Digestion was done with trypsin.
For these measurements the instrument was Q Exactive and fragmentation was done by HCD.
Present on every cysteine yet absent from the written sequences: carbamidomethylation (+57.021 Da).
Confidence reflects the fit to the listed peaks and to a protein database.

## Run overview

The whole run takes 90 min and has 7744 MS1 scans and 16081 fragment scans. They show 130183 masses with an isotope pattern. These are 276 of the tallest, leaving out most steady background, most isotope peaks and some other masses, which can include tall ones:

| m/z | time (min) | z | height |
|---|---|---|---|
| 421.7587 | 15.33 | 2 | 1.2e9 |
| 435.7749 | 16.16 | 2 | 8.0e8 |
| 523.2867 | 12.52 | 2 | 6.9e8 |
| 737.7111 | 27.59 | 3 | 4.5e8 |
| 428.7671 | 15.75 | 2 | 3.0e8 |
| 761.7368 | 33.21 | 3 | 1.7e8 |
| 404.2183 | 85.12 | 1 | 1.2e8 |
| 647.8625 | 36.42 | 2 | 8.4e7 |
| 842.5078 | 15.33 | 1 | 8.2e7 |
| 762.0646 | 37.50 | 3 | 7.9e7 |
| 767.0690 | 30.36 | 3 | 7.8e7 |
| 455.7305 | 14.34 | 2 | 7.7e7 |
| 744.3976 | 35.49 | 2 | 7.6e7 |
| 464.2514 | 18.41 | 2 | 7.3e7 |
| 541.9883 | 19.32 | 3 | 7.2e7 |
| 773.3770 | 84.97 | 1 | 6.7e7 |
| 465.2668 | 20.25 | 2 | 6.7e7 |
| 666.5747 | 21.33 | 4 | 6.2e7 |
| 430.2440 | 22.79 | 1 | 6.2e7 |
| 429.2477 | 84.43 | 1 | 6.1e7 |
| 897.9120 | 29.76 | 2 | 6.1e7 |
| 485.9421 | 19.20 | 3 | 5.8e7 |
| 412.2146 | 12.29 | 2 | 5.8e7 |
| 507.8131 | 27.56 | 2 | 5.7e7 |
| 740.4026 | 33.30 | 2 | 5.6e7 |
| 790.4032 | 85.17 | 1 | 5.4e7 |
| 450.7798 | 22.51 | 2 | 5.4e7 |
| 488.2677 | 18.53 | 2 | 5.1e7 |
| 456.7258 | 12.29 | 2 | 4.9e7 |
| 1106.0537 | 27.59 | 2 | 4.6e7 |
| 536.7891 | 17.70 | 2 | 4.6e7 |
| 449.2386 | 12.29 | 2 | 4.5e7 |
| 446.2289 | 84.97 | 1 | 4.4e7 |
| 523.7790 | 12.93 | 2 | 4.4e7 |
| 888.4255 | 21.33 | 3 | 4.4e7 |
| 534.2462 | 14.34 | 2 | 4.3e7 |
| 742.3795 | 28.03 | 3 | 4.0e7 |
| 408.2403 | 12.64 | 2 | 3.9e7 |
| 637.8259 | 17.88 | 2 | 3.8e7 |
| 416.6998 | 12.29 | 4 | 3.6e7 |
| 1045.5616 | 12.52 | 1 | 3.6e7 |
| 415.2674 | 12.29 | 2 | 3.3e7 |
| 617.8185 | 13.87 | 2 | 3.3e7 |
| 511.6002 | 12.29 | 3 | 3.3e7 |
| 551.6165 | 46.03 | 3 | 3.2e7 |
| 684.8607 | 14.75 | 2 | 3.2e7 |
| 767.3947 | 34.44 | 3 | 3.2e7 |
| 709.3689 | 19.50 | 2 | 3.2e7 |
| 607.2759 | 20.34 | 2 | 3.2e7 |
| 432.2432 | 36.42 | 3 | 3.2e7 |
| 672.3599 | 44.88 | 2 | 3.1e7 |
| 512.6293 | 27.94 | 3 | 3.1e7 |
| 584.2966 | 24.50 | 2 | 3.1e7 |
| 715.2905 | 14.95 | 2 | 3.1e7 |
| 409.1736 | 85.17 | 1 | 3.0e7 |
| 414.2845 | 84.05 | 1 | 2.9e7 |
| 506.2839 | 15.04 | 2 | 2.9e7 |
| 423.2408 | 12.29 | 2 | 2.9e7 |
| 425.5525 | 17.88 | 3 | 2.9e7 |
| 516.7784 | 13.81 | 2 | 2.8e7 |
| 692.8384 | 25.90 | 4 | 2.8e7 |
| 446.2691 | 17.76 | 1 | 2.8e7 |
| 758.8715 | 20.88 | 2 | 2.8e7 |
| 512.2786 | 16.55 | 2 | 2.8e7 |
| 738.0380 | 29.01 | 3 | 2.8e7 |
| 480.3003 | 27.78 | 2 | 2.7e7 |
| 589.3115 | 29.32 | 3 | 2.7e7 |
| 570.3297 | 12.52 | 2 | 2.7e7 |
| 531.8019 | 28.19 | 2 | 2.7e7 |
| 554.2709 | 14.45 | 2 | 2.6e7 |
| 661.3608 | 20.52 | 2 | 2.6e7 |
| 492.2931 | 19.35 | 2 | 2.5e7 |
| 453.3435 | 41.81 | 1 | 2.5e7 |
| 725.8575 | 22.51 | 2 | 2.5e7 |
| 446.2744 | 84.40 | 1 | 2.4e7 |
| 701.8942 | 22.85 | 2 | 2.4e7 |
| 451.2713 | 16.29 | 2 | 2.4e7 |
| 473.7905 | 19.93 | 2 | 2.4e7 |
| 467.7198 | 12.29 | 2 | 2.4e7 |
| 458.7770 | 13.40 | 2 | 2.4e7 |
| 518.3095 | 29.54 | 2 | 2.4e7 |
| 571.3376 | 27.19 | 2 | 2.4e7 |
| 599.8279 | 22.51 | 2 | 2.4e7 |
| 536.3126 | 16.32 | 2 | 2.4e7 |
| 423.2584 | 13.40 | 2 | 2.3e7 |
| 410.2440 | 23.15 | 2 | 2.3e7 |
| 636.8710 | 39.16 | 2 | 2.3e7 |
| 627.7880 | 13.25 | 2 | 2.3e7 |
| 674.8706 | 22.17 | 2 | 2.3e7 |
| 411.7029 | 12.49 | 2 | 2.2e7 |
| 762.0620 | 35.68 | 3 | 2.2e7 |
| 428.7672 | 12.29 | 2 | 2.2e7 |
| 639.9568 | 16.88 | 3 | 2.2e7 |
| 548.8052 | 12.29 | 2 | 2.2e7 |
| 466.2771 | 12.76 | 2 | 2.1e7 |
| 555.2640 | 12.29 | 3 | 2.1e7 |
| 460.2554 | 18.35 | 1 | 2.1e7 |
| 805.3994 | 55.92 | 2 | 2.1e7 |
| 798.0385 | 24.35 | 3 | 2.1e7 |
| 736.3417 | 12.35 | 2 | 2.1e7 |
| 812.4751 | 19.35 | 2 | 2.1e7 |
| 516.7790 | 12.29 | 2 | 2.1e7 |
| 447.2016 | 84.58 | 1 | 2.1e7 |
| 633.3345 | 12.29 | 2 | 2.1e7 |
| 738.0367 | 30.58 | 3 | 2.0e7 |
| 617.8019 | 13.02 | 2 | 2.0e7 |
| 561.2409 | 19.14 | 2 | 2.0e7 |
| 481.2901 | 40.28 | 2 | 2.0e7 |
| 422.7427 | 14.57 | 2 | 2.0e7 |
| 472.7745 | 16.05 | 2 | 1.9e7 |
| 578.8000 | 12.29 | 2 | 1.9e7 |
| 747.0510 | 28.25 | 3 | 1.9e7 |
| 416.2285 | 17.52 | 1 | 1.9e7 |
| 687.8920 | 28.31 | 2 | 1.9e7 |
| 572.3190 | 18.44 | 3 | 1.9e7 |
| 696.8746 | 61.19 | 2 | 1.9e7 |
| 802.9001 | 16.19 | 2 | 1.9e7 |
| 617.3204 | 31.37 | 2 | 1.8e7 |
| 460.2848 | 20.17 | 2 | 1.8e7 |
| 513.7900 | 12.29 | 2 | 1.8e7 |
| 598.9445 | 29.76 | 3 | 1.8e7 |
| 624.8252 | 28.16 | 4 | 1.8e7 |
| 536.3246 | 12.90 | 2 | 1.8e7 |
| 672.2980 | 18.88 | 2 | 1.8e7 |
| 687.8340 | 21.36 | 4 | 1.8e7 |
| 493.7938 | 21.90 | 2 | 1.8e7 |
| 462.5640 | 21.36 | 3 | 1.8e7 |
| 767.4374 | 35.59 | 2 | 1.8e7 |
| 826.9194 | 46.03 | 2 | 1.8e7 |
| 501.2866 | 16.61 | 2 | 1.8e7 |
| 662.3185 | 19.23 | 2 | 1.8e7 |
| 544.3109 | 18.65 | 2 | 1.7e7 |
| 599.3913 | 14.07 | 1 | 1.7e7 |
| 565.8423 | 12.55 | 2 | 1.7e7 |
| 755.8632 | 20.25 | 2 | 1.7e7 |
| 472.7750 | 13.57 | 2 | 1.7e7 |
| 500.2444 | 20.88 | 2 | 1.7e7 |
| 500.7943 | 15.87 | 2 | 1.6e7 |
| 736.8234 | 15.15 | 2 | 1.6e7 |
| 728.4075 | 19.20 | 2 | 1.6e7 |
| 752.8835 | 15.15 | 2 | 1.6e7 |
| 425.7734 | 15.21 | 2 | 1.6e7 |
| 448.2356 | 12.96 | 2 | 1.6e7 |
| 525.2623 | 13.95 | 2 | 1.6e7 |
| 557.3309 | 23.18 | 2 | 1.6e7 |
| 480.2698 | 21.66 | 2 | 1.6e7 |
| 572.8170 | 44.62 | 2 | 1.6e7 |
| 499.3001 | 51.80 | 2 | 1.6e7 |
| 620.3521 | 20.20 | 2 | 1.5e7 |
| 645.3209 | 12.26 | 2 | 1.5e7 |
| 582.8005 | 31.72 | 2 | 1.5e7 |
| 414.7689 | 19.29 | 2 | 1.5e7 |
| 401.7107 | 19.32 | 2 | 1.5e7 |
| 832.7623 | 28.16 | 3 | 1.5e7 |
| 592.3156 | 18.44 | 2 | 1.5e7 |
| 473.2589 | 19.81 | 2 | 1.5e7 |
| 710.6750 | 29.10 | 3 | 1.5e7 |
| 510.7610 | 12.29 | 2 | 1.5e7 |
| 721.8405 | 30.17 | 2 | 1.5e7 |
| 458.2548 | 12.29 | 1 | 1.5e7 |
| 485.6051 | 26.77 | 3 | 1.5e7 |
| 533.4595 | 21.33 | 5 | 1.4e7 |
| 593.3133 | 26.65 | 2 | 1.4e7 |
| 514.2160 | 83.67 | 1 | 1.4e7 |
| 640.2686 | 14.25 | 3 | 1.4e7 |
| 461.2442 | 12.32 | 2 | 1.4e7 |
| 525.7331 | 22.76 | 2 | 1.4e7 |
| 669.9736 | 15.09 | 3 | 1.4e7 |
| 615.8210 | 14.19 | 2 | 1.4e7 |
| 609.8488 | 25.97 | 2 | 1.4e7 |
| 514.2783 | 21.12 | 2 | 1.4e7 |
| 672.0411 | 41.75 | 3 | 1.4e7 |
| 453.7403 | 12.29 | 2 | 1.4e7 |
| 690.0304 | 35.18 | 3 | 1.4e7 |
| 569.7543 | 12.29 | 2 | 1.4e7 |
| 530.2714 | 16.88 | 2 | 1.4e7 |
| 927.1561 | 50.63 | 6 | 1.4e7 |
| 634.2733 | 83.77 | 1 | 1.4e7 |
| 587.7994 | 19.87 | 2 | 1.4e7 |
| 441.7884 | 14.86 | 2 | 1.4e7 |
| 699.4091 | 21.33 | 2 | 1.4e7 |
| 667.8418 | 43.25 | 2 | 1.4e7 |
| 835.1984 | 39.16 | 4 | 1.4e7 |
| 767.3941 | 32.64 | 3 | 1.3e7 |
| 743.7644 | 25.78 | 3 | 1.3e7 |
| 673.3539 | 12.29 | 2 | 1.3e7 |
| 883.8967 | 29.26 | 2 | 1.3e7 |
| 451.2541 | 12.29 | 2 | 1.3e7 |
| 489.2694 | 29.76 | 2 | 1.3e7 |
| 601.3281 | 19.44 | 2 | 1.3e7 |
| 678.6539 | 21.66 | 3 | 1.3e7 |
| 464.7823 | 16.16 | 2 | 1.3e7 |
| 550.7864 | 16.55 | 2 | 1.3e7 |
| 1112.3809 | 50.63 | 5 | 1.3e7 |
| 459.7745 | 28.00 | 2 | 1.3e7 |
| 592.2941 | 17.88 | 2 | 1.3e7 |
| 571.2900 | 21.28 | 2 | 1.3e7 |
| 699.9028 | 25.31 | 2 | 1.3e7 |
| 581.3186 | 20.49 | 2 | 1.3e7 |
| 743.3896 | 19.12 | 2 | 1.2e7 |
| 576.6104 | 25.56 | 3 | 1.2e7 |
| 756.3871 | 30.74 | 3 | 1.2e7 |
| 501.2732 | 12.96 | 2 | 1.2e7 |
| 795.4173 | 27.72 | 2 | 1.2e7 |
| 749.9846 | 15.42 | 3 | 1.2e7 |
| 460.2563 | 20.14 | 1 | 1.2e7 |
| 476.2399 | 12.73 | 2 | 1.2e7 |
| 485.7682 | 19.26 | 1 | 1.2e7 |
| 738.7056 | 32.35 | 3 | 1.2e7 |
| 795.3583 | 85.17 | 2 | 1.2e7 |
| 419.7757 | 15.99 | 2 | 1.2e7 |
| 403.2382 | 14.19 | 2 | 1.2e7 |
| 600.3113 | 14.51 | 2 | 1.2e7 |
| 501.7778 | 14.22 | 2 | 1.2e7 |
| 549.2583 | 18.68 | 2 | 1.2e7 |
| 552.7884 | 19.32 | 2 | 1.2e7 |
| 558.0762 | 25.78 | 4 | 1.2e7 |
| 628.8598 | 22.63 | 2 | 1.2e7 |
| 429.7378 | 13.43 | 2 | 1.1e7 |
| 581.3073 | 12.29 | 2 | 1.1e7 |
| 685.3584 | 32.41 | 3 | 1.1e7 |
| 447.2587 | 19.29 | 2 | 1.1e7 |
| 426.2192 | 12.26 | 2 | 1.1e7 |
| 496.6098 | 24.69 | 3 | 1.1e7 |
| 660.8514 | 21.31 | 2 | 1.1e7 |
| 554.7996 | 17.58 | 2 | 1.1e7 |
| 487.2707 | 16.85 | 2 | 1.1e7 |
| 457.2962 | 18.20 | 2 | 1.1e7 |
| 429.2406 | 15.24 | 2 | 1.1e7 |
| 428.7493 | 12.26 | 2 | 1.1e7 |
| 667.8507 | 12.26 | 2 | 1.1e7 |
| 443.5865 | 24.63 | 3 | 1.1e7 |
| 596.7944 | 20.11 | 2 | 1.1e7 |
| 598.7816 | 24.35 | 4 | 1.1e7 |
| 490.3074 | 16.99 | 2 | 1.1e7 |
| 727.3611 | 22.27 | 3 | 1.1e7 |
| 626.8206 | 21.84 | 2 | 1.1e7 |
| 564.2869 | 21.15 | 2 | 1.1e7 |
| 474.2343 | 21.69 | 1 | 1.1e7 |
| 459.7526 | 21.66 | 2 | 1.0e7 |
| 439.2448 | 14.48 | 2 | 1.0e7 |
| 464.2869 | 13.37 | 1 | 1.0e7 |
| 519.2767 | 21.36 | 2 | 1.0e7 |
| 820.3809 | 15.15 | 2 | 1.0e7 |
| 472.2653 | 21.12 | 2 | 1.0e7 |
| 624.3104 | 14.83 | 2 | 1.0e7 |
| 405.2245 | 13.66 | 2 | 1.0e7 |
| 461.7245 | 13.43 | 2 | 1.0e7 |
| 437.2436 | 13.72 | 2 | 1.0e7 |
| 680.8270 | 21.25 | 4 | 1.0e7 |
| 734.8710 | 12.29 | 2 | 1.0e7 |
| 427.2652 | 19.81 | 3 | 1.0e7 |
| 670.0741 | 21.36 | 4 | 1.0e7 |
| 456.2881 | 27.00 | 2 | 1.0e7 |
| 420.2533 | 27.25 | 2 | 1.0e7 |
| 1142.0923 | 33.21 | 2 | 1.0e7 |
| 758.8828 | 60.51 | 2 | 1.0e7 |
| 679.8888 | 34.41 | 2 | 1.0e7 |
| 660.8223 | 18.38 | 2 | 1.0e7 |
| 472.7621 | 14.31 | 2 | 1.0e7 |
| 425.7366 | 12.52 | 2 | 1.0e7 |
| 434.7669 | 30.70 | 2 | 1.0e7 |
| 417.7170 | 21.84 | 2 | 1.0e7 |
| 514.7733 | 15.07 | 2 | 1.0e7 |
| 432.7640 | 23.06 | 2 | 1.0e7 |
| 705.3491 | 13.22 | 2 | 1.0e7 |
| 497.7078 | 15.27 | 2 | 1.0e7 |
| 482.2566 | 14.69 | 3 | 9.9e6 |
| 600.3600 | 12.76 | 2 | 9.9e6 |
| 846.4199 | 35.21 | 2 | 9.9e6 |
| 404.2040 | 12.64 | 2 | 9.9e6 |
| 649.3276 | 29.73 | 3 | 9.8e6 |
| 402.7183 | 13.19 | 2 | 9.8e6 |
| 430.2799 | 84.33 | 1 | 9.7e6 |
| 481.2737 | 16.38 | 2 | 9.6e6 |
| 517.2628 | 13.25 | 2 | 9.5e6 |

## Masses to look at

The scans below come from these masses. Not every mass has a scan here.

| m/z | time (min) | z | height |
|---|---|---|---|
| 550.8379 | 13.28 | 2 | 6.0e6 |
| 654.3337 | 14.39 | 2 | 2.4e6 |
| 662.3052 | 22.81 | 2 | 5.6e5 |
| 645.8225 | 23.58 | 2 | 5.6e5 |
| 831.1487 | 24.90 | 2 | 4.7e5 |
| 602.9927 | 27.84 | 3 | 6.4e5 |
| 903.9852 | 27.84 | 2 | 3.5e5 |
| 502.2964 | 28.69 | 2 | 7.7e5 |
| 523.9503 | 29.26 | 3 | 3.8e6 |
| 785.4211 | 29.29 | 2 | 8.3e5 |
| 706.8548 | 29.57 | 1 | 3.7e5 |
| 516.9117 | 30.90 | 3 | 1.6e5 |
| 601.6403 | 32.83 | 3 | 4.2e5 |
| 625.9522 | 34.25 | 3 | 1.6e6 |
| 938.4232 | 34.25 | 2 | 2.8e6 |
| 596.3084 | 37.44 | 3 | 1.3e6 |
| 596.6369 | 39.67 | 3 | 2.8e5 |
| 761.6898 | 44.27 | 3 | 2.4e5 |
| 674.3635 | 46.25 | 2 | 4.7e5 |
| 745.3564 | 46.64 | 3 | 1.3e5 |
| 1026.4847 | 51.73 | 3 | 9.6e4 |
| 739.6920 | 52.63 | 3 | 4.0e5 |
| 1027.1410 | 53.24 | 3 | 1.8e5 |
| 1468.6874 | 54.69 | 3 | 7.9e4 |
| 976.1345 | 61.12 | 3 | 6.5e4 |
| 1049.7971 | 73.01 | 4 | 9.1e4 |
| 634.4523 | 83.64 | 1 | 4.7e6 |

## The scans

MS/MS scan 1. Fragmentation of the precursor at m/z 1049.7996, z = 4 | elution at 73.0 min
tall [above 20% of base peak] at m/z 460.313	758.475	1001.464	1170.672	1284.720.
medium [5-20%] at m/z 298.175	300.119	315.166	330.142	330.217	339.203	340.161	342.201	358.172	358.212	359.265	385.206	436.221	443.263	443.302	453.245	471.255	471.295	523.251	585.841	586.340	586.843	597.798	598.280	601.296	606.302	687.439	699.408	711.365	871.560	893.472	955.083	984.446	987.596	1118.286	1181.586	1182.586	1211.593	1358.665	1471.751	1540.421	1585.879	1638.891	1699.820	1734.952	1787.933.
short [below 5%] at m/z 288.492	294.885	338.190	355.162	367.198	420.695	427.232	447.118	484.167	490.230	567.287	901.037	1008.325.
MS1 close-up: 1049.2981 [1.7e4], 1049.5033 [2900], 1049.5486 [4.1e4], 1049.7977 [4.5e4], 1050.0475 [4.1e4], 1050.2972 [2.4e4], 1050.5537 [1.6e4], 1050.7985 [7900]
Assigned peaks:
- y3, 359.27
- y4, 460.31
- y6, 687.44
- y7, 758.48
- y8, 871.56
- y11, 1170.67
- y11(2+), 585.84
- y12, 1284.72
- y13(2+), 699.41
- y15, 1585.88
- b4, 358.17
- b5, 471.26
- b10, 1001.46
- b12, 1211.59
- b13, 1358.67
- b14, 1471.75
- b4-18, 340.16
- b5-18, 453.25
- b6-18, 567.29
- b10-17, 984.45
- a5, 443.26
- SPI internal, 298.18
- PSD internal, 300.12
- NSI internal, 315.17
- SNQ internal, 330.14
- QPL internal, 339.20
- ILD internal, 342.20
- PLF internal, 358.21
- SPIS internal, 385.21
- PLFI internal, 471.30
- PSDIAN internal, 598.28
- y11(2+) isotope, 586.34
- y11(2+) 2nd isotope, 586.84
Candidate: GVNSINSSNQPLFILDGSPISSSFFSTLNPSDIANITVLK as its M+2 isotope
Confidence in the match: 0.90
Competing matches: none

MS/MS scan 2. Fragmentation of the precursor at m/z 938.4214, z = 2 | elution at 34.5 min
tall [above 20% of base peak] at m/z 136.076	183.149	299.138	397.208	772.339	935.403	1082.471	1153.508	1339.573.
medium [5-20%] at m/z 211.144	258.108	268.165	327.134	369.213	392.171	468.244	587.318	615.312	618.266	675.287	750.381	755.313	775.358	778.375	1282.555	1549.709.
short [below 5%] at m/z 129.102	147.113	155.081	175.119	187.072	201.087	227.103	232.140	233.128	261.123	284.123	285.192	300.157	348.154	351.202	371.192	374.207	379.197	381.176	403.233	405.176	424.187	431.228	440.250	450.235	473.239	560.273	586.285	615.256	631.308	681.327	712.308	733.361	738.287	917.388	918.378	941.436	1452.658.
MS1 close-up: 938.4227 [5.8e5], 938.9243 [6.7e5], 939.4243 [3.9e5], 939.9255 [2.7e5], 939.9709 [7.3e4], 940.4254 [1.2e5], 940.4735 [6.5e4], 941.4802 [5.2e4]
Assigned peaks:
- y1, 175.12
- y2, 232.14
- y3, 392.17
- y5, 618.27
- y6, 675.29
- y7, 772.34
- y8, 935.40
- y9, 1082.47
- y10, 1153.51
- y11, 1282.56
- y12, 1339.57
- y13, 1452.66
- y14, 1549.71
- y14(2+), 775.36
- b2, 327.13
- b3, 424.19
- b8, 941.44
- y7-17, 755.31
- y8-18, 917.39
- y8-17, 918.38
- a2, 299.14
- PG internal, 155.08
- PL-28 internal, 183.15
- GE internal, 187.07
- EA internal, 201.09
- PL internal, 211.14
- PE internal, 227.10
- YP-28 internal, 233.13
- GEA internal, 258.11
- YP internal, 261.12
- PLG internal, 268.17
- GPE internal, 284.12
- LGE internal, 300.16
- EAF internal, 348.15
- LGEA internal, 371.19
- YPL internal, 374.21
- PGPE internal, 381.18
- PLGE internal, 397.21
- GEAF internal, 405.18
- YPLG internal, 431.23
- PLGEA internal, 468.24
- PLGEAF internal, 615.31
- imm. Y, 136.08
Candidate: YYPLGEAFYPGPECGR
Confidence in the match: 0.99
Competing matches: none

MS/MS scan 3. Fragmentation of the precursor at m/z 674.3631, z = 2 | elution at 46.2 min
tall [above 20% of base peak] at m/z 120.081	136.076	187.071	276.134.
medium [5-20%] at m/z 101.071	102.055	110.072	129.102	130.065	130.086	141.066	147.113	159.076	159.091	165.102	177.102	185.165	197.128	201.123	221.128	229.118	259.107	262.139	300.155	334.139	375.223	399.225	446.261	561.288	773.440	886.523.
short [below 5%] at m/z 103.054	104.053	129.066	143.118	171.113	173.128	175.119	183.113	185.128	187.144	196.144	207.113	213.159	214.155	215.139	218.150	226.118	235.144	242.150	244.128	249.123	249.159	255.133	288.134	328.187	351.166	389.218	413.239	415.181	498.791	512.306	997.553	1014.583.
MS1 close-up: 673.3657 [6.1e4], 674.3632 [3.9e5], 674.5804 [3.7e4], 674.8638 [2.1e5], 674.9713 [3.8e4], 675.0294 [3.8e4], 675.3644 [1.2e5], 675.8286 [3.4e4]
Assigned peaks:
- y1, 147.11
- y2, 262.14
- y3, 375.22
- y4, 446.26
- y5, 561.29
- y7, 773.44
- y8, 886.52
- y9, 1014.58
- b2, 187.07
- b3, 334.14
- y1-18, 129.10
- y1-17, 130.09
- y2-18, 244.13
- y9-17, 997.55
- y9-18(2+), 498.79
- a2, 159.08
- AL internal, 185.13
- LV-28 internal, 185.17
- LD-28 internal, 201.12
- LV internal, 213.16
- QL-28 internal, 214.16
- LD internal, 229.12
- QL internal, 242.15
- FQ internal, 276.13
- LDA internal, 300.16
- VLD internal, 328.19
- FQL internal, 389.22
- VLDA internal, 399.23
- LDAL internal, 413.24
- DALD internal, 415.18
- imm. Q, 101.07
- imm. E, 102.06
- imm. F, 120.08
Candidate: GEFQLVLDALDK
Confidence in the match: 0.99
Competing matches: none

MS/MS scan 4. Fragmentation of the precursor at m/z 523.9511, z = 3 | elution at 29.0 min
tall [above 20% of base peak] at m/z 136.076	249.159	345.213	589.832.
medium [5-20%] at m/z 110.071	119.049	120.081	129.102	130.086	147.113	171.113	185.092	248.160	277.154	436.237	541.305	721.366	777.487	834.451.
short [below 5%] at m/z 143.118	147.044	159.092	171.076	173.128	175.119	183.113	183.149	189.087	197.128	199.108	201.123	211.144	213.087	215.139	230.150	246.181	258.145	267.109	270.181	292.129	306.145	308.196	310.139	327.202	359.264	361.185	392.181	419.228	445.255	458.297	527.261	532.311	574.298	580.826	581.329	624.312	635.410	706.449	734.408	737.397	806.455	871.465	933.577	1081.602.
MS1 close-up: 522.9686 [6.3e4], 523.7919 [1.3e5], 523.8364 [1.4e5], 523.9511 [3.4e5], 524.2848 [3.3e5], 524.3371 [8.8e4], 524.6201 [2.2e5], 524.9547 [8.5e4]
Assigned peaks:
- y1, 147.11
- y2, 248.16
- y3, 345.21
- y4, 458.30
- y6, 734.41
- y7, 871.47
- y7(2+), 436.24
- y9, 1081.60
- y9(2+), 541.31
- y10(2+), 589.83
- b2, 277.15
- b3, 392.18
- y1-18, 129.10
- y1-17, 130.09
- y2-18, 230.15
- y3-18, 327.20
- y10-18(2+), 580.83
- a2, 249.16
- PT-28 internal, 171.11
- PL-28 internal, 183.15
- DP-28 internal, 185.09
- PT internal, 199.11
- PL internal, 211.14
- DP internal, 213.09
- HE internal, 267.11
- PPL internal, 308.20
- DPP internal, 310.14
- PPLH internal, 445.26
- LHEF internal, 527.26
- PPLHE internal, 574.30
- PLHEF internal, 624.31
- PPLHEF internal, 721.37
- PLHEFL internal, 737.40
- imm. H, 110.07
- imm. F, 120.08
- imm. Y, 136.08
- y10-18(2+) isotope, 581.33
Candidate: YLDPPLHEFLPTK
Confidence in the match: 0.99
Competing matches: none

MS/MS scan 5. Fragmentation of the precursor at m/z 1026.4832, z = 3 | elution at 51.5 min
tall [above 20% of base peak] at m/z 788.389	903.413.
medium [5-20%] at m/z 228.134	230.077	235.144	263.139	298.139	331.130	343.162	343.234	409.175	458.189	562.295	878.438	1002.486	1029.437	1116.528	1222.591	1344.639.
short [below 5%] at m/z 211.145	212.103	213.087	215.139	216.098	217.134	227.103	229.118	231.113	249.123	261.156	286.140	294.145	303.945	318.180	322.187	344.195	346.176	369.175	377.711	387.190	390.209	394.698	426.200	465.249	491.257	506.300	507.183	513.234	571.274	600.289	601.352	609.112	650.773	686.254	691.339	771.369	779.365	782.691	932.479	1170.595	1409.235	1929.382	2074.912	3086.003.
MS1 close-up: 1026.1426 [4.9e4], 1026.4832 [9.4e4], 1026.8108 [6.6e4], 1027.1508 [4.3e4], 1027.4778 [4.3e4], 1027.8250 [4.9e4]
Assigned peaks:
- y3, 390.21
- y4, 491.26
- y5, 562.30
- y6, 691.34
- y7, 788.39
- y7(2+), 394.70
- y8, 903.41
- y9, 1002.49
- y10, 1116.53
- y12, 1344.64
- b2, 263.14
- b3, 426.20
- b4, 513.23
- b8, 1029.44
- y7-17, 771.37
- a2, 235.14
- DP internal, 213.09
- TI internal, 215.14
- SQ internal, 216.10
- PE internal, 227.10
- NL internal, 228.13
- ID internal, 229.12
- DN internal, 230.08
- FT-18 internal, 231.11
- FT internal, 249.12
- PEA internal, 298.14
- IDN internal, 343.16
- DNLD internal, 458.19
Candidate: VYYSCENLFTIDNLDINVDPEATSQR as its M+1 isotope
Confidence in the match: 0.95
Competing matches: none

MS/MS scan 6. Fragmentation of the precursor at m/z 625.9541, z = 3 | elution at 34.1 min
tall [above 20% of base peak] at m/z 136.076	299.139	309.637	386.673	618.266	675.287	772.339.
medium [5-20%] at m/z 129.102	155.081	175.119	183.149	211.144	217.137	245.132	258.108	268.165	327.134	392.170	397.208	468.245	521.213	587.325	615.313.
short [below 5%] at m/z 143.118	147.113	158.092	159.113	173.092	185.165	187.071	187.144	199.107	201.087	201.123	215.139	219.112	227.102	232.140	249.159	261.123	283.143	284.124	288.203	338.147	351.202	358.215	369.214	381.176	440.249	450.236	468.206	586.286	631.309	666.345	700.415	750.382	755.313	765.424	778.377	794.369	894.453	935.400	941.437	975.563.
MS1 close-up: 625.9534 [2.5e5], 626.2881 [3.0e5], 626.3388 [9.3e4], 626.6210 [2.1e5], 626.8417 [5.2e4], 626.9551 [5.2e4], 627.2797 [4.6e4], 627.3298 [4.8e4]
Same neutral mass as scan 2, in a different charge state and at about the same time. The peaks in common include that scan's b8, y1, y2, y3, y5, y6, y7 and y8.
Assigned peaks:
- y1, 175.12
- y2, 232.14
- y3, 392.17
- y4, 521.21
- y5, 618.27
- y5(2+), 309.64
- y6, 675.29
- y6(2+), 338.15
- y7, 772.34
- y7(2+), 386.67
- y8, 935.40
- y8(2+), 468.21
- b2, 327.13
- b7, 794.37
- b8, 941.44
- y1-17, 158.09
- y7-17, 755.31
- a2, 299.14
- PG internal, 155.08
- EA-28 internal, 173.09
- PL-28 internal, 183.15
- GE internal, 187.07
- PE-28 internal, 199.11
- EA internal, 201.09
- PL internal, 211.14
- AF internal, 219.11
- PE internal, 227.10
- GEA internal, 258.11
- YP internal, 261.12
- PLG internal, 268.17
- GPE internal, 284.12
- PGPE internal, 381.18
- PLGE internal, 397.21
- PLGEA internal, 468.25
- PLGEAF internal, 615.31
- imm. Y, 136.08
Candidate: YYPLGEAFYPGPECGR
Confidence in the match: 0.99
Competing matches: none

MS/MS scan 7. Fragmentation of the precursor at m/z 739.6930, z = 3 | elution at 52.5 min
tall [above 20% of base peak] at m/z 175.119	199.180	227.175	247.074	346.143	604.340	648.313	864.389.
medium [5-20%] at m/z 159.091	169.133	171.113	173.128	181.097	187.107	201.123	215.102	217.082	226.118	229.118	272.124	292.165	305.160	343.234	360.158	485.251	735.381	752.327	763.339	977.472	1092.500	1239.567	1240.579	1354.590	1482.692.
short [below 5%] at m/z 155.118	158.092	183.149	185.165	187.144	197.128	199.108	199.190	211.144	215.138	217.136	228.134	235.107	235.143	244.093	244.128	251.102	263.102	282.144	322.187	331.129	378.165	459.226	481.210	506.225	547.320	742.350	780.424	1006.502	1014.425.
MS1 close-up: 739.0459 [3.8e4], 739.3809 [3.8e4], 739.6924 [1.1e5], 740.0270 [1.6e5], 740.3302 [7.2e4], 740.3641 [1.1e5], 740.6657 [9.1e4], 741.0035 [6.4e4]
Assigned peaks:
- y1, 175.12
- y2, 322.19
- y3, 485.25
- y4, 648.31
- y5, 763.34
- y6, 864.39
- y7, 977.47
- y8, 1092.50
- y9, 1239.57
- y10, 1354.59
- y11, 1482.69
- b2, 227.18
- b6, 735.38
- y1-17, 158.09
- y2-17, 305.16
- a2, 199.18
- DV-28 internal, 187.11
- IT-28 internal, 187.14
- IT-18 internal, 197.13
- DI-28 internal, 201.12
- DV internal, 215.10
- IT internal, 215.14
- TD internal, 217.08
- DI internal, 229.12
- DF-28 internal, 235.11
- KD internal, 244.13
- MD internal, 247.07
- DF internal, 263.10
- YK internal, 292.17
- MDV internal, 346.14
- IMD internal, 360.16
- DVY internal, 378.17
- IMDV internal, 459.23
- KDFD internal, 506.23
- y9 isotope, 1240.58
Candidate: LIMDVYKDFDITDYYFR
Confidence in the match: 0.99
Competing matches: none

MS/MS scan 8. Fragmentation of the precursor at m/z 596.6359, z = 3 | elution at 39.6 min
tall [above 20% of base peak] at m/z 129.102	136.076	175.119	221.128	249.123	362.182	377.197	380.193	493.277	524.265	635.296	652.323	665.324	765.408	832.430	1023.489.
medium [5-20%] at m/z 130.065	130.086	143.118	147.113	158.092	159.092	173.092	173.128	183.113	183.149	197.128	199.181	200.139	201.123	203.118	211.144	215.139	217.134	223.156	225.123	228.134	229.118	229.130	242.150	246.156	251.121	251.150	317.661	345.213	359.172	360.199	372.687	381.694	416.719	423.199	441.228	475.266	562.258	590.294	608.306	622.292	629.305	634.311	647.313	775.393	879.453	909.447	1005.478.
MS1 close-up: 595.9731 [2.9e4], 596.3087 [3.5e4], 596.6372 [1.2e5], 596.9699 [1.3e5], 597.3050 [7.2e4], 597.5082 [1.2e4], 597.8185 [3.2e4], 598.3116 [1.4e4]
Assigned peaks:
- y1, 175.12
- y2, 246.16
- y3, 377.20
- y4, 524.27
- y5, 652.32
- y6, 765.41
- y7, 879.45
- b3, 380.19
- b4, 493.28
- b5, 608.31
- b6, 665.32
- b7(2+), 381.69
- b8, 909.45
- b9, 1023.49
- y1-17, 158.09
- y2-17, 229.13
- y5-17, 635.30
- b2-18, 225.12
- b3-18, 362.18
- b4-18, 475.27
- b5-18, 590.29
- b6-18, 647.31
- b7-18(2+), 372.69
- b9-18, 1005.48
- a2, 215.14
- NI-28 internal, 200.14
- IN(deam)-28 internal, 201.12
- LH-28 internal, 223.16
- NI internal, 228.13
- IN(deam) internal, 229.12
- IQ internal, 242.15
- LH internal, 251.15
- PFN internal, 359.17
- HIN(deam)G internal, 423.20
Candidate: ELHIN(deam)GPFNIQFMAR
Confidence in the match: 0.99
Competing matches: none

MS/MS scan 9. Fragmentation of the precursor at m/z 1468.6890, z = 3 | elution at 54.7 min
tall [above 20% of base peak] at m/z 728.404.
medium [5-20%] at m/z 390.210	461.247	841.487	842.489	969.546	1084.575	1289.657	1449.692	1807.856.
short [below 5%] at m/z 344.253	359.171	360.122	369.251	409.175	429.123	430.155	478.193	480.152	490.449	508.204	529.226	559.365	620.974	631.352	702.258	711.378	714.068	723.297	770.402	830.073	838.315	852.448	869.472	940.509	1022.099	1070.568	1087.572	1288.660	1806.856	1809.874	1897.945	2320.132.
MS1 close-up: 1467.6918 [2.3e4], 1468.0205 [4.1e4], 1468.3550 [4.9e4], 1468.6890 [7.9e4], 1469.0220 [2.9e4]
Assigned peaks:
- y3, 390.21
- y4, 461.25
- y6, 631.35
- y7, 728.40
- y8, 841.49
- y9, 969.55
- y10, 1084.58
- y12, 1288.66
- y16, 1806.86
- b7, 770.40
- b8, 869.47
- b9, 940.51
- b10, 1087.57
- y7-17, 711.38
- b8-17, 852.45
- PNF internal, 359.17
- DENA internal, 430.16
- TNFD internal, 478.19
- CGFD internal, 480.15
- y8 isotope, 842.49
- y12 isotope, 1289.66
- y16 isotope, 1807.86
Candidate: VLKDENAVAFTTNFDDLGDADIDDPNFCGFDQIPGLASQR as its M+3 isotope
Confidence in the match: 0.85
Competing matches: none of these, probability 0.15

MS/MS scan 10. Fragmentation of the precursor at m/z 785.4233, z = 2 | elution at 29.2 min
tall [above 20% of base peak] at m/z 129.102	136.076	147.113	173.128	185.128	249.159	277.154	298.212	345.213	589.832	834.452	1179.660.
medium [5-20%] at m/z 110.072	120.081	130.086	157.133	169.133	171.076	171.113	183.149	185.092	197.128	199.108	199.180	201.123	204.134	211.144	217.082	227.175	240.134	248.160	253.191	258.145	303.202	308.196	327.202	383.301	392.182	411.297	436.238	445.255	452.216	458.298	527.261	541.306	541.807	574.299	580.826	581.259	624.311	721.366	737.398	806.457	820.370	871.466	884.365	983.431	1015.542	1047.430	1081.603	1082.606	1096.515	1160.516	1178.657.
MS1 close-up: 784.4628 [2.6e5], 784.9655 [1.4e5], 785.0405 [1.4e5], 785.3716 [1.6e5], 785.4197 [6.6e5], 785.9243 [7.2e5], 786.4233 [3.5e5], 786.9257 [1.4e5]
The same neutral mass as scan 4, in a different charge state and at about the same time. The peaks in common include scan 4's y2, y3, y4, y7, y7(2+), y9, y9(2+) and y10(2+).
Assigned peaks:
- y1, 147.11
- y2, 248.16
- y3, 345.21
- y4, 458.30
- y7, 871.47
- y7(2+), 436.24
- y9, 1081.60
- y9(2+), 541.31
- y10, 1178.66
- y10(2+), 589.83
- b2, 277.15
- b3, 392.18
- y1-18, 129.10
- y1-17, 130.09
- y3-18, 327.20
- y10-18(2+), 580.83
- a2, 249.16
- PT-28 internal, 171.11
- PL-28 internal, 183.15
- PT internal, 199.11
- PL internal, 211.14
- PPL internal, 308.20
- PPLH internal, 445.26
- LHEF internal, 527.26
- PPLHE internal, 574.30
- PLHEF internal, 624.31
- PPLHEF internal, 721.37
- PLHEFL internal, 737.40
- imm. H, 110.07
- imm. F, 120.08
- imm. Y, 136.08
- y9(2+) isotope, 541.81
- y9 isotope, 1082.61
- y10 isotope, 1179.66
Candidate: YLDPPLHEFLPTK
Confidence in the match: 0.99
Competing matches: none

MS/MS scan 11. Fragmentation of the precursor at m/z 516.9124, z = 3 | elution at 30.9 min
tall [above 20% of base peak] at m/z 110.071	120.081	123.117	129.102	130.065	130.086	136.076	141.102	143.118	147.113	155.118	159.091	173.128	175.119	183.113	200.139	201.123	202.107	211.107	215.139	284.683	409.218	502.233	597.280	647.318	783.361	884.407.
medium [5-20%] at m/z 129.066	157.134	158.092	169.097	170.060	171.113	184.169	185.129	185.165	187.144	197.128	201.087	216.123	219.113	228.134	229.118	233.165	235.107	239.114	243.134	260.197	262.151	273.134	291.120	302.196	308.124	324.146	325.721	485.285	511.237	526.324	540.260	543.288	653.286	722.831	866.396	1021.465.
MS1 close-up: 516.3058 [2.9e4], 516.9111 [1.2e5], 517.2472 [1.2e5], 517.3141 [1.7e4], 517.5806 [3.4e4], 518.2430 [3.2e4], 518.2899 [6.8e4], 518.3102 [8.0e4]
Assigned peaks:
- y1, 175.12
- y2, 262.15
- y3, 409.22
- y4, 540.26
- y5, 597.28
- y6, 783.36
- y7, 884.41
- y8, 1021.47
- y8(2+), 511.24
- b2, 228.13
- y1-17, 158.09
- y7-18, 866.40
- y8-18(2+), 502.23
- b2-17, 211.11
- a2, 200.14
- FS internal, 235.11
- HT internal, 239.11
- WH internal, 324.15
- imm. H, 110.07
- imm. F, 120.08
- imm. W, 159.09
Candidate: NLNWHTWGMFSR
Confidence in the match: 0.99
Competing matches: none

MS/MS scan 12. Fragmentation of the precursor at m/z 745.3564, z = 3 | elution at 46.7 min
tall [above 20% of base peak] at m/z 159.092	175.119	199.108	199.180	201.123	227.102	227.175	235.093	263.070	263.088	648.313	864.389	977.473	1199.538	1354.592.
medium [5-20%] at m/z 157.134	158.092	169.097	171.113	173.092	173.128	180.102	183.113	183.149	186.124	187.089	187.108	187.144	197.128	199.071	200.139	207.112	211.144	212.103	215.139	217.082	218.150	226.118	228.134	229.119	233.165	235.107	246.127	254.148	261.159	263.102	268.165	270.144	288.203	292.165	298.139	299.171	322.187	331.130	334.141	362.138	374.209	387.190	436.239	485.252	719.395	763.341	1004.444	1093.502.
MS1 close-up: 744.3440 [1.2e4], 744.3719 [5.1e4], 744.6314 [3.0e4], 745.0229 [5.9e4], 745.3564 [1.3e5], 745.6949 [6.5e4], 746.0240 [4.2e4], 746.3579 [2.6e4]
Assigned peaks:
- y1, 175.12
- y2, 322.19
- y3, 485.25
- y4, 648.31
- y5, 763.34
- y6, 864.39
- y7, 977.47
- y10, 1354.59
- b2, 227.18
- b3, 374.21
- y1-17, 158.09
- a2, 199.18
- M(ox)DV internal, 362.14
Candidate: LIM(ox)DVYKDFDITDYYFR as its M+1 isotope
Confidence in the match: 0.99
Competing matches: none

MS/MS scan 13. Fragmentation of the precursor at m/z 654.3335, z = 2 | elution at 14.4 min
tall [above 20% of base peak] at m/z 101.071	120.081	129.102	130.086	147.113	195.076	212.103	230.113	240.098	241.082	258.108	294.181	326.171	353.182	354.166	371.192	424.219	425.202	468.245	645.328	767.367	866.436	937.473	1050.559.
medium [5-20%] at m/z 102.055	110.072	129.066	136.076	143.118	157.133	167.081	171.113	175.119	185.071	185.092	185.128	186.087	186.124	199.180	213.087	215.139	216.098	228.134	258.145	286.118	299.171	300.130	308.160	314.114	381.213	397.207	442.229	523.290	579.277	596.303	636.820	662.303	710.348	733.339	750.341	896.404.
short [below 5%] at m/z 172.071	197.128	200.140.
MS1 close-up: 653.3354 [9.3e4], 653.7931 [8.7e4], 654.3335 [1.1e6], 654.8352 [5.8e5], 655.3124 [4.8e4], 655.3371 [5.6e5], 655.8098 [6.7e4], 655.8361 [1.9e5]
Assigned peaks:
- y1, 147.11
- y2, 294.18
- y3, 381.21
- y4, 468.25
- y5, 596.30
- y6, 710.35
- y7, 767.37
- y8, 866.44
- y9, 937.47
- y10, 1050.56
- b2, 258.11
- b3, 371.19
- b4, 442.23
- y1-18, 129.10
- y1-17, 130.09
- y5-17, 579.28
- y7-17, 750.34
- b2-18, 240.10
- b2-17, 241.08
- b3-18, 353.18
- b3-17, 354.17
- b4-18, 424.22
- b4-17, 425.20
- b5-18, 523.29
- a1, 101.07
- a2, 230.11
- precursor-18(2+), 645.33
- AV-28 internal, 143.12
- IA-28 internal, 157.13
- AV internal, 171.11
- GN internal, 172.07
- IA internal, 185.13
- QS internal, 216.10
- AVG internal, 228.13
- GNQ internal, 300.13
- imm. E, 102.06
- imm. F, 120.08
Candidate: QEIAVGNQSSFK
Confidence in the match: 0.99
Competing matches: none

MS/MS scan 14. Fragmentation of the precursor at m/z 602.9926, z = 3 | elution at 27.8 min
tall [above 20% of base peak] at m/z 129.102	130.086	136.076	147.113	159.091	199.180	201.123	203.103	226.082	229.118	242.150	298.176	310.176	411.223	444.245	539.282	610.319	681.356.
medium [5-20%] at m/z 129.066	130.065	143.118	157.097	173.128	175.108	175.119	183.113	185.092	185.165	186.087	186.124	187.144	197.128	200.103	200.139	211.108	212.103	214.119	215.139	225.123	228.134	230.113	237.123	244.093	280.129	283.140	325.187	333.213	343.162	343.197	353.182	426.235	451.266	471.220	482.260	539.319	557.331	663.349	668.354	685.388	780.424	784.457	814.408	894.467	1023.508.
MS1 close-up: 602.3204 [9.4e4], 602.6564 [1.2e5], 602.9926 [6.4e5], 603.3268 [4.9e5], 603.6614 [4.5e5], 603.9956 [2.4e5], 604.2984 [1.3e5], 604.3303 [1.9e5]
Assigned peaks:
- y1, 147.11
- y2, 310.18
- y3, 411.22
- y4, 482.26
- y5, 539.28
- y6, 610.32
- y7, 681.36
- y8, 780.42
- y9, 894.47
- y10, 1023.51
- b2, 203.10
- b4, 444.25
- b5, 557.33
- b6, 685.39
- b7, 784.46
- y1-18, 129.10
- y1-17, 130.09
- y7-18, 663.35
- b2-18, 185.09
- b3-18, 298.18
- b4-18, 426.24
- b5-18, 539.32
- b6-17, 668.35
- a2, 175.11
- AG internal, 129.07
- NV-28 internal, 186.12
- TL-28 internal, 187.14
- TL-18 internal, 197.13
- AAG internal, 200.10
- QV-28 internal, 200.14
- VE-28 internal, 201.12
- VE-18 internal, 211.11
- GAT-18 internal, 212.10
- NV internal, 214.12
- TL internal, 215.14
- EN-18 internal, 226.08
- QV internal, 228.13
- VE internal, 229.12
- GAT internal, 230.11
- LQ internal, 242.15
- EN internal, 244.09
- TLQ-18 internal, 325.19
- VEN internal, 343.16
- TLQ internal, 343.20
- QVEN internal, 471.22
- imm. Y, 136.08
Candidate: TTLQIQVENVAAGATYK
Confidence in the match: 0.99
Competing matches: none

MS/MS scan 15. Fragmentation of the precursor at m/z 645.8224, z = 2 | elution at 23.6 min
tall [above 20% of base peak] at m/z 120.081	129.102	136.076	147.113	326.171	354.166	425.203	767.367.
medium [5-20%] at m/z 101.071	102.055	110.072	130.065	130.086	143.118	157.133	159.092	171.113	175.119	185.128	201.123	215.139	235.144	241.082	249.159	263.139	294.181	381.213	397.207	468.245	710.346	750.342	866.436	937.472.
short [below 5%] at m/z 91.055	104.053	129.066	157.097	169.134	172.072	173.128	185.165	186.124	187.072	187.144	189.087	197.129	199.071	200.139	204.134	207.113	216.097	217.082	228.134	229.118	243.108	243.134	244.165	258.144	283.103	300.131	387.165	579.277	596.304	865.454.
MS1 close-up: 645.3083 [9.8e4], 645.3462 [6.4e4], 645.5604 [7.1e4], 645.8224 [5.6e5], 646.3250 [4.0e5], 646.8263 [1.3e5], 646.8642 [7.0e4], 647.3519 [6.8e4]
Relative to scan 13, this peptide measures about 17.02 Da lighter. The peaks in common include that scan's y2, y3, y4, y5, y6, y7, y8 and y9. Moved by the same mass: that scan's b2 to 241.08, b3 to 354.17, b4 to 425.20.
Assigned peaks:
- y1, 147.11
- y2, 294.18
- y3, 381.21
- y4, 468.25
- y5, 596.30
- y6, 710.35
- y7, 767.37
- y8, 866.44
- y9, 937.47
- b2, 241.08
- b3, 354.17
- b4, 425.20
- y1-18, 129.10
- y1-17, 130.09
- y5-17, 579.28
- y7-17, 750.34
- a3, 326.17
- a4, 397.21
- AV-28 internal, 143.12
- VG internal, 157.10
- IA-28 internal, 157.13
- AV internal, 171.11
- GN internal, 172.07
- IA internal, 185.13
- EI-28 internal, 215.14
- QS internal, 216.10
- AVG internal, 228.13
- NQ internal, 243.11
- EI internal, 243.13
- GNQ internal, 300.13
- GNQS internal, 387.17
- imm. Q, 101.07
- imm. E, 102.06
- imm. F, 120.08
Candidate: (pyro)-QEIAVGNQSSFK
Confidence in the match: 0.99
Competing matches: none

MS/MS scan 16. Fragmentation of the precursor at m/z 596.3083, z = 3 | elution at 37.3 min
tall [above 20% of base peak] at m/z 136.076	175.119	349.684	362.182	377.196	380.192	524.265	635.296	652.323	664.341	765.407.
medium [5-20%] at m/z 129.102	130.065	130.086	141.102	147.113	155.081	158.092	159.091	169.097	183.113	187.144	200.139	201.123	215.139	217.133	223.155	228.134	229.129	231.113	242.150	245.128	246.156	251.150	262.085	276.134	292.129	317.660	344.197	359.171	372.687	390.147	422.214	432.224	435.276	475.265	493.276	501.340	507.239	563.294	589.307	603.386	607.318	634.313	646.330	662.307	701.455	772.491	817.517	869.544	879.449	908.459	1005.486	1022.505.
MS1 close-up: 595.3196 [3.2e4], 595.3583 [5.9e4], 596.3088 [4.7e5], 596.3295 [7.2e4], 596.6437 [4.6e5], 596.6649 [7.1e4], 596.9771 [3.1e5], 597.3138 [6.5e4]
Against scan 8, this peptide measures about 0.98 Da lighter. The peaks in common include scan 8's b4, y1, y2, y3, y4, y5, y6 and y7. Moved by the same mass: scan 8's b5 to 607.32, b6 to 664.34, b8 to 908.46, b9 to 1022.51.
Assigned peaks:
- y1, 175.12
- y2, 246.16
- y3, 377.20
- y4, 524.27
- y5, 652.32
- y6, 765.41
- y7, 879.45
- b3, 380.19
- b4, 493.28
- b5, 607.32
- b6, 664.34
- b8, 908.46
- b9, 1022.51
- y1-17, 158.09
- y2-17, 229.13
- y4-17, 507.24
- y5-17, 635.30
- b3-18, 362.18
- b4-18, 475.27
- b5-18, 589.31
- b6-18, 646.33
- b7-17(2+), 372.69
- b9-17, 1005.49
- a2, 215.14
- GP internal, 155.08
- IN-28 internal, 200.14
- PF-28 internal, 217.13
- LH-28 internal, 223.16
- IN internal, 228.13
- IQ internal, 242.15
- PF internal, 245.13
- LH internal, 251.15
- QF internal, 276.13
- PFN internal, 359.17
- HING internal, 422.21
Candidate: ELHINGPFNIQFMAR
Confidence in the match: 0.99
Competing matches: none

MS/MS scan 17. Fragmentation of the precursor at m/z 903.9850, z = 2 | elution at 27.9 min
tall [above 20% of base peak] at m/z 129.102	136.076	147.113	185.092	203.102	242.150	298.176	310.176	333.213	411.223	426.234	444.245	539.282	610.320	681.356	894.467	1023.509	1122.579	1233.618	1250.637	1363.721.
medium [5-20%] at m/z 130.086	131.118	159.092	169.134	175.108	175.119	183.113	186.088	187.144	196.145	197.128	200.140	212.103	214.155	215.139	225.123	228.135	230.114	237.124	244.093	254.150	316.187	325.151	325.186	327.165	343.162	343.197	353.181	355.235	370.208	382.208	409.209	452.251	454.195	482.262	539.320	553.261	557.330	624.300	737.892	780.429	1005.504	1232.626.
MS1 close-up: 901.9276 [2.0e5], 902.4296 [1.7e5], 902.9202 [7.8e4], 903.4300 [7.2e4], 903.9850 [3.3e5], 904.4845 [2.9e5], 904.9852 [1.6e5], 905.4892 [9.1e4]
The same neutral mass as scan 14, in a different charge state and at about the same time. The peaks in common include that scan's y3, y4, y5, y6, y7, y8, y9 and y10.
Assigned peaks:
- y1, 147.11
- y2, 310.18
- y3, 411.22
- y4, 482.26
- y5, 539.28
- y6, 610.32
- y7, 681.36
- y8, 780.43
- y9, 894.47
- y10, 1023.51
- y11, 1122.58
- y12, 1250.64
- y13, 1363.72
- b2, 203.10
- b3, 316.19
- b4, 444.25
- b5, 557.33
- y1-18, 129.10
- y1-17, 130.09
- y10-18, 1005.50
- y12-18, 1232.63
- y12-17, 1233.62
- b2-18, 185.09
- b3-18, 298.18
- b4-18, 426.23
- b5-18, 539.32
- a2, 175.11
- TL-28 internal, 187.14
- TL-18 internal, 197.13
- QV-28 internal, 200.14
- GAT-18 internal, 212.10
- LQ-28 internal, 214.16
- TL internal, 215.14
- QV internal, 228.14
- GAT internal, 230.11
- LQ internal, 242.15
- EN internal, 244.09
- VEN-18 internal, 325.15
- TLQ-18 internal, 325.19
- VEN internal, 343.16
- TLQ internal, 343.20
- LQI internal, 355.24
- QIQ internal, 370.21
- imm. Y, 136.08
Candidate: TTLQIQVENVAAGATYK
Confidence in the match: 0.99
Competing matches: none

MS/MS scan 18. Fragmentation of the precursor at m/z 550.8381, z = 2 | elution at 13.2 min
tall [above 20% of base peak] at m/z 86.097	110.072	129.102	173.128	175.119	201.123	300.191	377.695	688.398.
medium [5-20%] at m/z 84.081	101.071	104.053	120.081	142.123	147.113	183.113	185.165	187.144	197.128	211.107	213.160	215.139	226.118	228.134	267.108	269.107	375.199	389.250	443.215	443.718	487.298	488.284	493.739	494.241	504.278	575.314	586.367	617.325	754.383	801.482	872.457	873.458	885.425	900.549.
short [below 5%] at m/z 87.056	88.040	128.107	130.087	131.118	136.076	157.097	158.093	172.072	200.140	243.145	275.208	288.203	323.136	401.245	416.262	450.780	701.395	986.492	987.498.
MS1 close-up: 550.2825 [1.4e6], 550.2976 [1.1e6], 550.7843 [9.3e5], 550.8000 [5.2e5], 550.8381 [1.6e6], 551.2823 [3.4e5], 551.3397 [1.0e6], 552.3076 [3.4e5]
Assigned peaks:
- y1, 147.11
- y2, 275.21
- y3, 389.25
- y4, 504.28
- y5, 575.31
- y6, 688.40
- y7, 801.48
- y7(2+), 401.25
- y8, 900.55
- y8(2+), 450.78
- b2, 201.12
- b3, 300.19
- y1-18, 129.10
- y1-17, 130.09
- b2-18, 183.11
- a2, 173.13
- VL-28 internal, 185.17
- VL internal, 213.16
- NK internal, 243.15
- imm. K-17, 84.08
- imm. L/I, 86.10
- imm. N, 87.06
- imm. D, 88.04
Candidate: TVVLLADNKK
Confidence in the match: 0.99
Competing matches: none

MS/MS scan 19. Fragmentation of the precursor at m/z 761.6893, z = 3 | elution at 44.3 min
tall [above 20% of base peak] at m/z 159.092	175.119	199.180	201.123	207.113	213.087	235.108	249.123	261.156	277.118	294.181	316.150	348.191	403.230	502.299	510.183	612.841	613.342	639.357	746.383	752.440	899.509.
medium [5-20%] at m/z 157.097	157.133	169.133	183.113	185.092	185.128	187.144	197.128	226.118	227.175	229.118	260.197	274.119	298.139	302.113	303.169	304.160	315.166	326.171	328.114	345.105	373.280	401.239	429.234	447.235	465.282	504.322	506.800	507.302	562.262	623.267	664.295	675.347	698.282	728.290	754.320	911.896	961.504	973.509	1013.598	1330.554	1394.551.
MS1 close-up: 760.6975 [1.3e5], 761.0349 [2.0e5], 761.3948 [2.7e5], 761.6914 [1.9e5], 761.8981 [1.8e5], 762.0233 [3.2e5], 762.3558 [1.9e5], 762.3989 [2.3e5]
Assigned peaks:
- y2, 294.18
- y6, 728.29
- y12, 1394.55
- y13(2+), 754.32
- y16(2+), 911.90
- b2, 235.11
- b3, 348.19
- y6-64, 664.30
- y12-64, 1330.55
- a2, 207.11
- LSD-18 internal, 298.14
- LSD internal, 316.15
- ILSD internal, 429.23
Candidate: YAILSDILGDEDHLGDM(ox)DFK
Confidence in the match: 0.90
Competing matches: none

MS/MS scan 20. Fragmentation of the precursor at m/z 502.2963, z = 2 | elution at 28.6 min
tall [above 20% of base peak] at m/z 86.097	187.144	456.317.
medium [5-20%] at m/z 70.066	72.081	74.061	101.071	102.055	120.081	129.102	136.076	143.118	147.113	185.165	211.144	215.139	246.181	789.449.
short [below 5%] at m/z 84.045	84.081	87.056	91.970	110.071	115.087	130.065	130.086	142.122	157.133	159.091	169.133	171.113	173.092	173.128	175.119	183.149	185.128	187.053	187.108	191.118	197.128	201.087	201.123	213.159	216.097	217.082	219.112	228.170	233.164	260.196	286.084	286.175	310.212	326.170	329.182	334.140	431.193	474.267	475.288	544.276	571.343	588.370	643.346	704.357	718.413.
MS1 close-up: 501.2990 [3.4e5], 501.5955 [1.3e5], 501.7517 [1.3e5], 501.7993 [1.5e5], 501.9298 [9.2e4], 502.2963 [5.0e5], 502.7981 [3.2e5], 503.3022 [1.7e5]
Assigned peaks:
- y1, 147.11
- y2, 246.18
- y4, 456.32
- y5, 571.34
- y6, 718.41
- y7, 789.45
- b2, 215.14
- b3, 286.18
- y1-18, 129.10
- y1-17, 130.09
- y2-18, 228.17
- b2-18, 197.13
- a1, 74.06
- a2, 187.14
- LA-28 internal, 157.13
- PL-28 internal, 183.15
- LA internal, 185.13
- LV-28 internal, 185.17
- AF-28 internal, 191.12
- PL internal, 211.14
- LV internal, 213.16
- AF internal, 219.11
- PLV internal, 310.21
- DPL internal, 326.17
- AFD internal, 334.14
- AFDP internal, 431.19
- imm. P, 70.07
- imm. V, 72.08
- imm. K-17, 84.08
- imm. L/I, 86.10
- imm. F, 120.08
Candidate: TLAFDPLVK
Confidence in the match: 0.99
Competing matches: none

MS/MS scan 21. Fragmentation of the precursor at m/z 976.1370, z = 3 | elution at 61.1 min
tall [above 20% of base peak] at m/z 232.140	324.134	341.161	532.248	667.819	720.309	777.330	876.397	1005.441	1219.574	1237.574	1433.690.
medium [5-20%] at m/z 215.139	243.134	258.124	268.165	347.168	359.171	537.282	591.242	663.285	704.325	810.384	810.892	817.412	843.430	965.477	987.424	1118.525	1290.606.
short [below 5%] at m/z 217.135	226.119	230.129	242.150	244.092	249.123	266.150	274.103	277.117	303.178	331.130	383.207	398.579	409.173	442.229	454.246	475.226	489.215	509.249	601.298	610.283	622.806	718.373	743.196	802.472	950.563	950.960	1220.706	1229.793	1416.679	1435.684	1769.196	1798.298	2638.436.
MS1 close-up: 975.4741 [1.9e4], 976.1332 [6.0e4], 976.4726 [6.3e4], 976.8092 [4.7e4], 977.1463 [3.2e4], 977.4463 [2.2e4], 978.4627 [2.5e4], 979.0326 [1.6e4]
Assigned peaks:
- y2, 232.14
- y3, 347.17
- y4, 475.23
- y5, 532.25
- y6, 663.29
- y7, 720.31
- b6, 704.33
- b7, 817.41
- b11, 1237.57
- b13, 1433.69
- b11-18, 1219.57
- b13-17, 1416.68
- TGD internal, 274.10
- WAT-18 internal, 341.16
- WAT internal, 359.17
- PVW internal, 383.21
- PVWA internal, 454.25
- PSYNE internal, 591.24
Candidate: IPSYNELFTGDPVWATLEVAGMGQDGR as its M+3 isotope
Confidence in the match: 0.90
Competing matches: none

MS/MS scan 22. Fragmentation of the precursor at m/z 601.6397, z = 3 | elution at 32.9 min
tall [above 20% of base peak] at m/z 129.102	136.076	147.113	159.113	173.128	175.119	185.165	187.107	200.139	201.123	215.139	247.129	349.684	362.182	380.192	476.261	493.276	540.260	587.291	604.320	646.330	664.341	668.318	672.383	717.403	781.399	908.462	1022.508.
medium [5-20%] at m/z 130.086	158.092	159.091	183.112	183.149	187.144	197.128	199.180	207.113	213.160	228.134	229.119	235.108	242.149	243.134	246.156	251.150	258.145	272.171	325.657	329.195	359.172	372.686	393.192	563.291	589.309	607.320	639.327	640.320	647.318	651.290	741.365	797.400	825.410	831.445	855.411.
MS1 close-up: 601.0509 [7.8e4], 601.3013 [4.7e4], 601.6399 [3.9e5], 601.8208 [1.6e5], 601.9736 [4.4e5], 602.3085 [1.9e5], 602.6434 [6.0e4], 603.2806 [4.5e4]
Compared with scan 16, the neutral mass is about 15.99 Da heavier. The peaks in common include that scan's b3, b4, b5, b6, b8, b9, y1 and y2. Moved by the same mass: scan 16's y3 to 393.19, y4 to 540.26, y5 to 668.32, y6 to 781.40.
Assigned peaks:
- y1, 175.12
- y2, 246.16
- y3, 393.19
- y4, 540.26
- y5, 668.32
- y6, 781.40
- b2, 243.13
- b3, 380.19
- b4, 493.28
- b5, 607.32
- b6, 664.34
- b8, 908.46
- b9, 1022.51
- y1-17, 158.09
- y3-64, 329.20
- y4-64, 476.26
- y5-64, 604.32
- y5-17, 651.29
- y6-64, 717.40
- y7-64, 831.45
- b3-18, 362.18
- b5-18, 589.31
- b6-18, 646.33
- b6-17, 647.32
- b7-17(2+), 372.69
- a2, 215.14
- PFN internal, 359.17
Candidate: ELHINGPFNIQFM(ox)AR
Confidence in the match: 0.99
Competing matches: none

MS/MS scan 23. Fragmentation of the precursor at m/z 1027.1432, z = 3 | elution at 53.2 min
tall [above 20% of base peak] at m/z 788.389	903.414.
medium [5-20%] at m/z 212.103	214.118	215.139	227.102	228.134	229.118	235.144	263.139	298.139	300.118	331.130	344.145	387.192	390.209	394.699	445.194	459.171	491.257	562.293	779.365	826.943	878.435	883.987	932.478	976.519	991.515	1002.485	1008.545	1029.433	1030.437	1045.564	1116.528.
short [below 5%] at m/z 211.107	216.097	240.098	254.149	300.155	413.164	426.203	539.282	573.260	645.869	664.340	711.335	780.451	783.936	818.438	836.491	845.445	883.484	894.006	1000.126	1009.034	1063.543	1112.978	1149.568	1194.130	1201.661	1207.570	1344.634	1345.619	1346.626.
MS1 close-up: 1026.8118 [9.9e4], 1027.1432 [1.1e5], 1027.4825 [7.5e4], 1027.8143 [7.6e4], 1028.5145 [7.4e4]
Assigned peaks:
- y3, 390.21
- y4, 491.26
- y5, 562.29
- y7, 788.39
- y7(2+), 394.70
- y8, 903.41
- y9, 1002.49
- y10, 1116.53
- y12, 1344.63
- b2, 263.14
- b3, 426.20
- b8, 1029.43
- a2, 235.14
- NV internal, 214.12
- TI internal, 215.14
- SQ internal, 216.10
- PE internal, 227.10
- NL internal, 228.13
- ID internal, 229.12
- PEA internal, 298.14
- IDN(deam) internal, 344.15
- DPEA internal, 413.16
- TIDN(deam) internal, 445.19
- DN(deam)LD internal, 459.17
- b8 isotope, 1030.44
Candidate: VYYSCENLFTIDN(deam)LDINVDPEATSQR as its M+2 isotope
Confidence in the match: 0.75
Competing matches: VYYSCENLFTIDNLDINVDPEATSQR as its M+3 isotope, probability 0.10; VYYSCEN(deam)LFTIDNLDINVDPEATSQR as its M+2 isotope, probability 0.05

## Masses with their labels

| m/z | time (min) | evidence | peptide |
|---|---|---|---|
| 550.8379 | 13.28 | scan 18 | TVVLLADNKK |
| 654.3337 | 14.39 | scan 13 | QEIAVGNQSSFK |
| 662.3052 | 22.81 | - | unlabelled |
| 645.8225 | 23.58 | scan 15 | (pyro)-QEIAVGNQSSFK |
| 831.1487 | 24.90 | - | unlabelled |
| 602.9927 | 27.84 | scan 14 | TTLQIQVENVAAGATYK |
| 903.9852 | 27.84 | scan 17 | TTLQIQVENVAAGATYK |
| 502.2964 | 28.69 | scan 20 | TLAFDPLVK |
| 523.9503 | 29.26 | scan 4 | YLDPPLHEFLPTK |
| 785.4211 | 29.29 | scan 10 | YLDPPLHEFLPTK |
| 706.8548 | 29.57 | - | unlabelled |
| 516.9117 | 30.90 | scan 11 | NLNWHTWGMFSR |
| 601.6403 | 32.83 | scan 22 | ELHINGPFNIQFM(ox)AR |
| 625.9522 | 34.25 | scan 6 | YYPLGEAFYPGPECGR |
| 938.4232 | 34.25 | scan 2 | YYPLGEAFYPGPECGR |
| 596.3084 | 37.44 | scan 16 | ELHINGPFNIQFMAR |
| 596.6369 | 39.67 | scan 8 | ELHIN(deam)GPFNIQFMAR |
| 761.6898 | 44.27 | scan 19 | YAILSDILGDEDHLGDM(ox)DFK |
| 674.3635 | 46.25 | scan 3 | GEFQLVLDALDK |
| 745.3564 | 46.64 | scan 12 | LIM(ox)DVYKDFDITDYYFR as its M+1 isotope |
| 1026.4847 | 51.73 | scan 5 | VYYSCENLFTIDNLDINVDPEATSQR as its M+1 isotope |
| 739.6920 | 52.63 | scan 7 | LIMDVYKDFDITDYYFR |
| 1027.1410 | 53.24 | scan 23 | VYYSCENLFTIDN(deam)LDINVDPEATSQR as its M+2 isotope (uncertain) |
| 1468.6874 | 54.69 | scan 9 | VLKDENAVAFTTNFDDLGDADIDDPNFCGFDQIPGLASQR as its M+3 isotope |
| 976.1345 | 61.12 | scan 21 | IPSYNELFTGDPVWATLEVAGMGQDGR as its M+3 isotope |
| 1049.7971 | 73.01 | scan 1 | GVNSINSSNQPLFILDGSPISSSFFSTLNPSDIANITVLK as its M+2 isotope |
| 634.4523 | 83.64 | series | likely a PEG-type polymer or detergent, in a series 44.026 Da apart in neutral mass |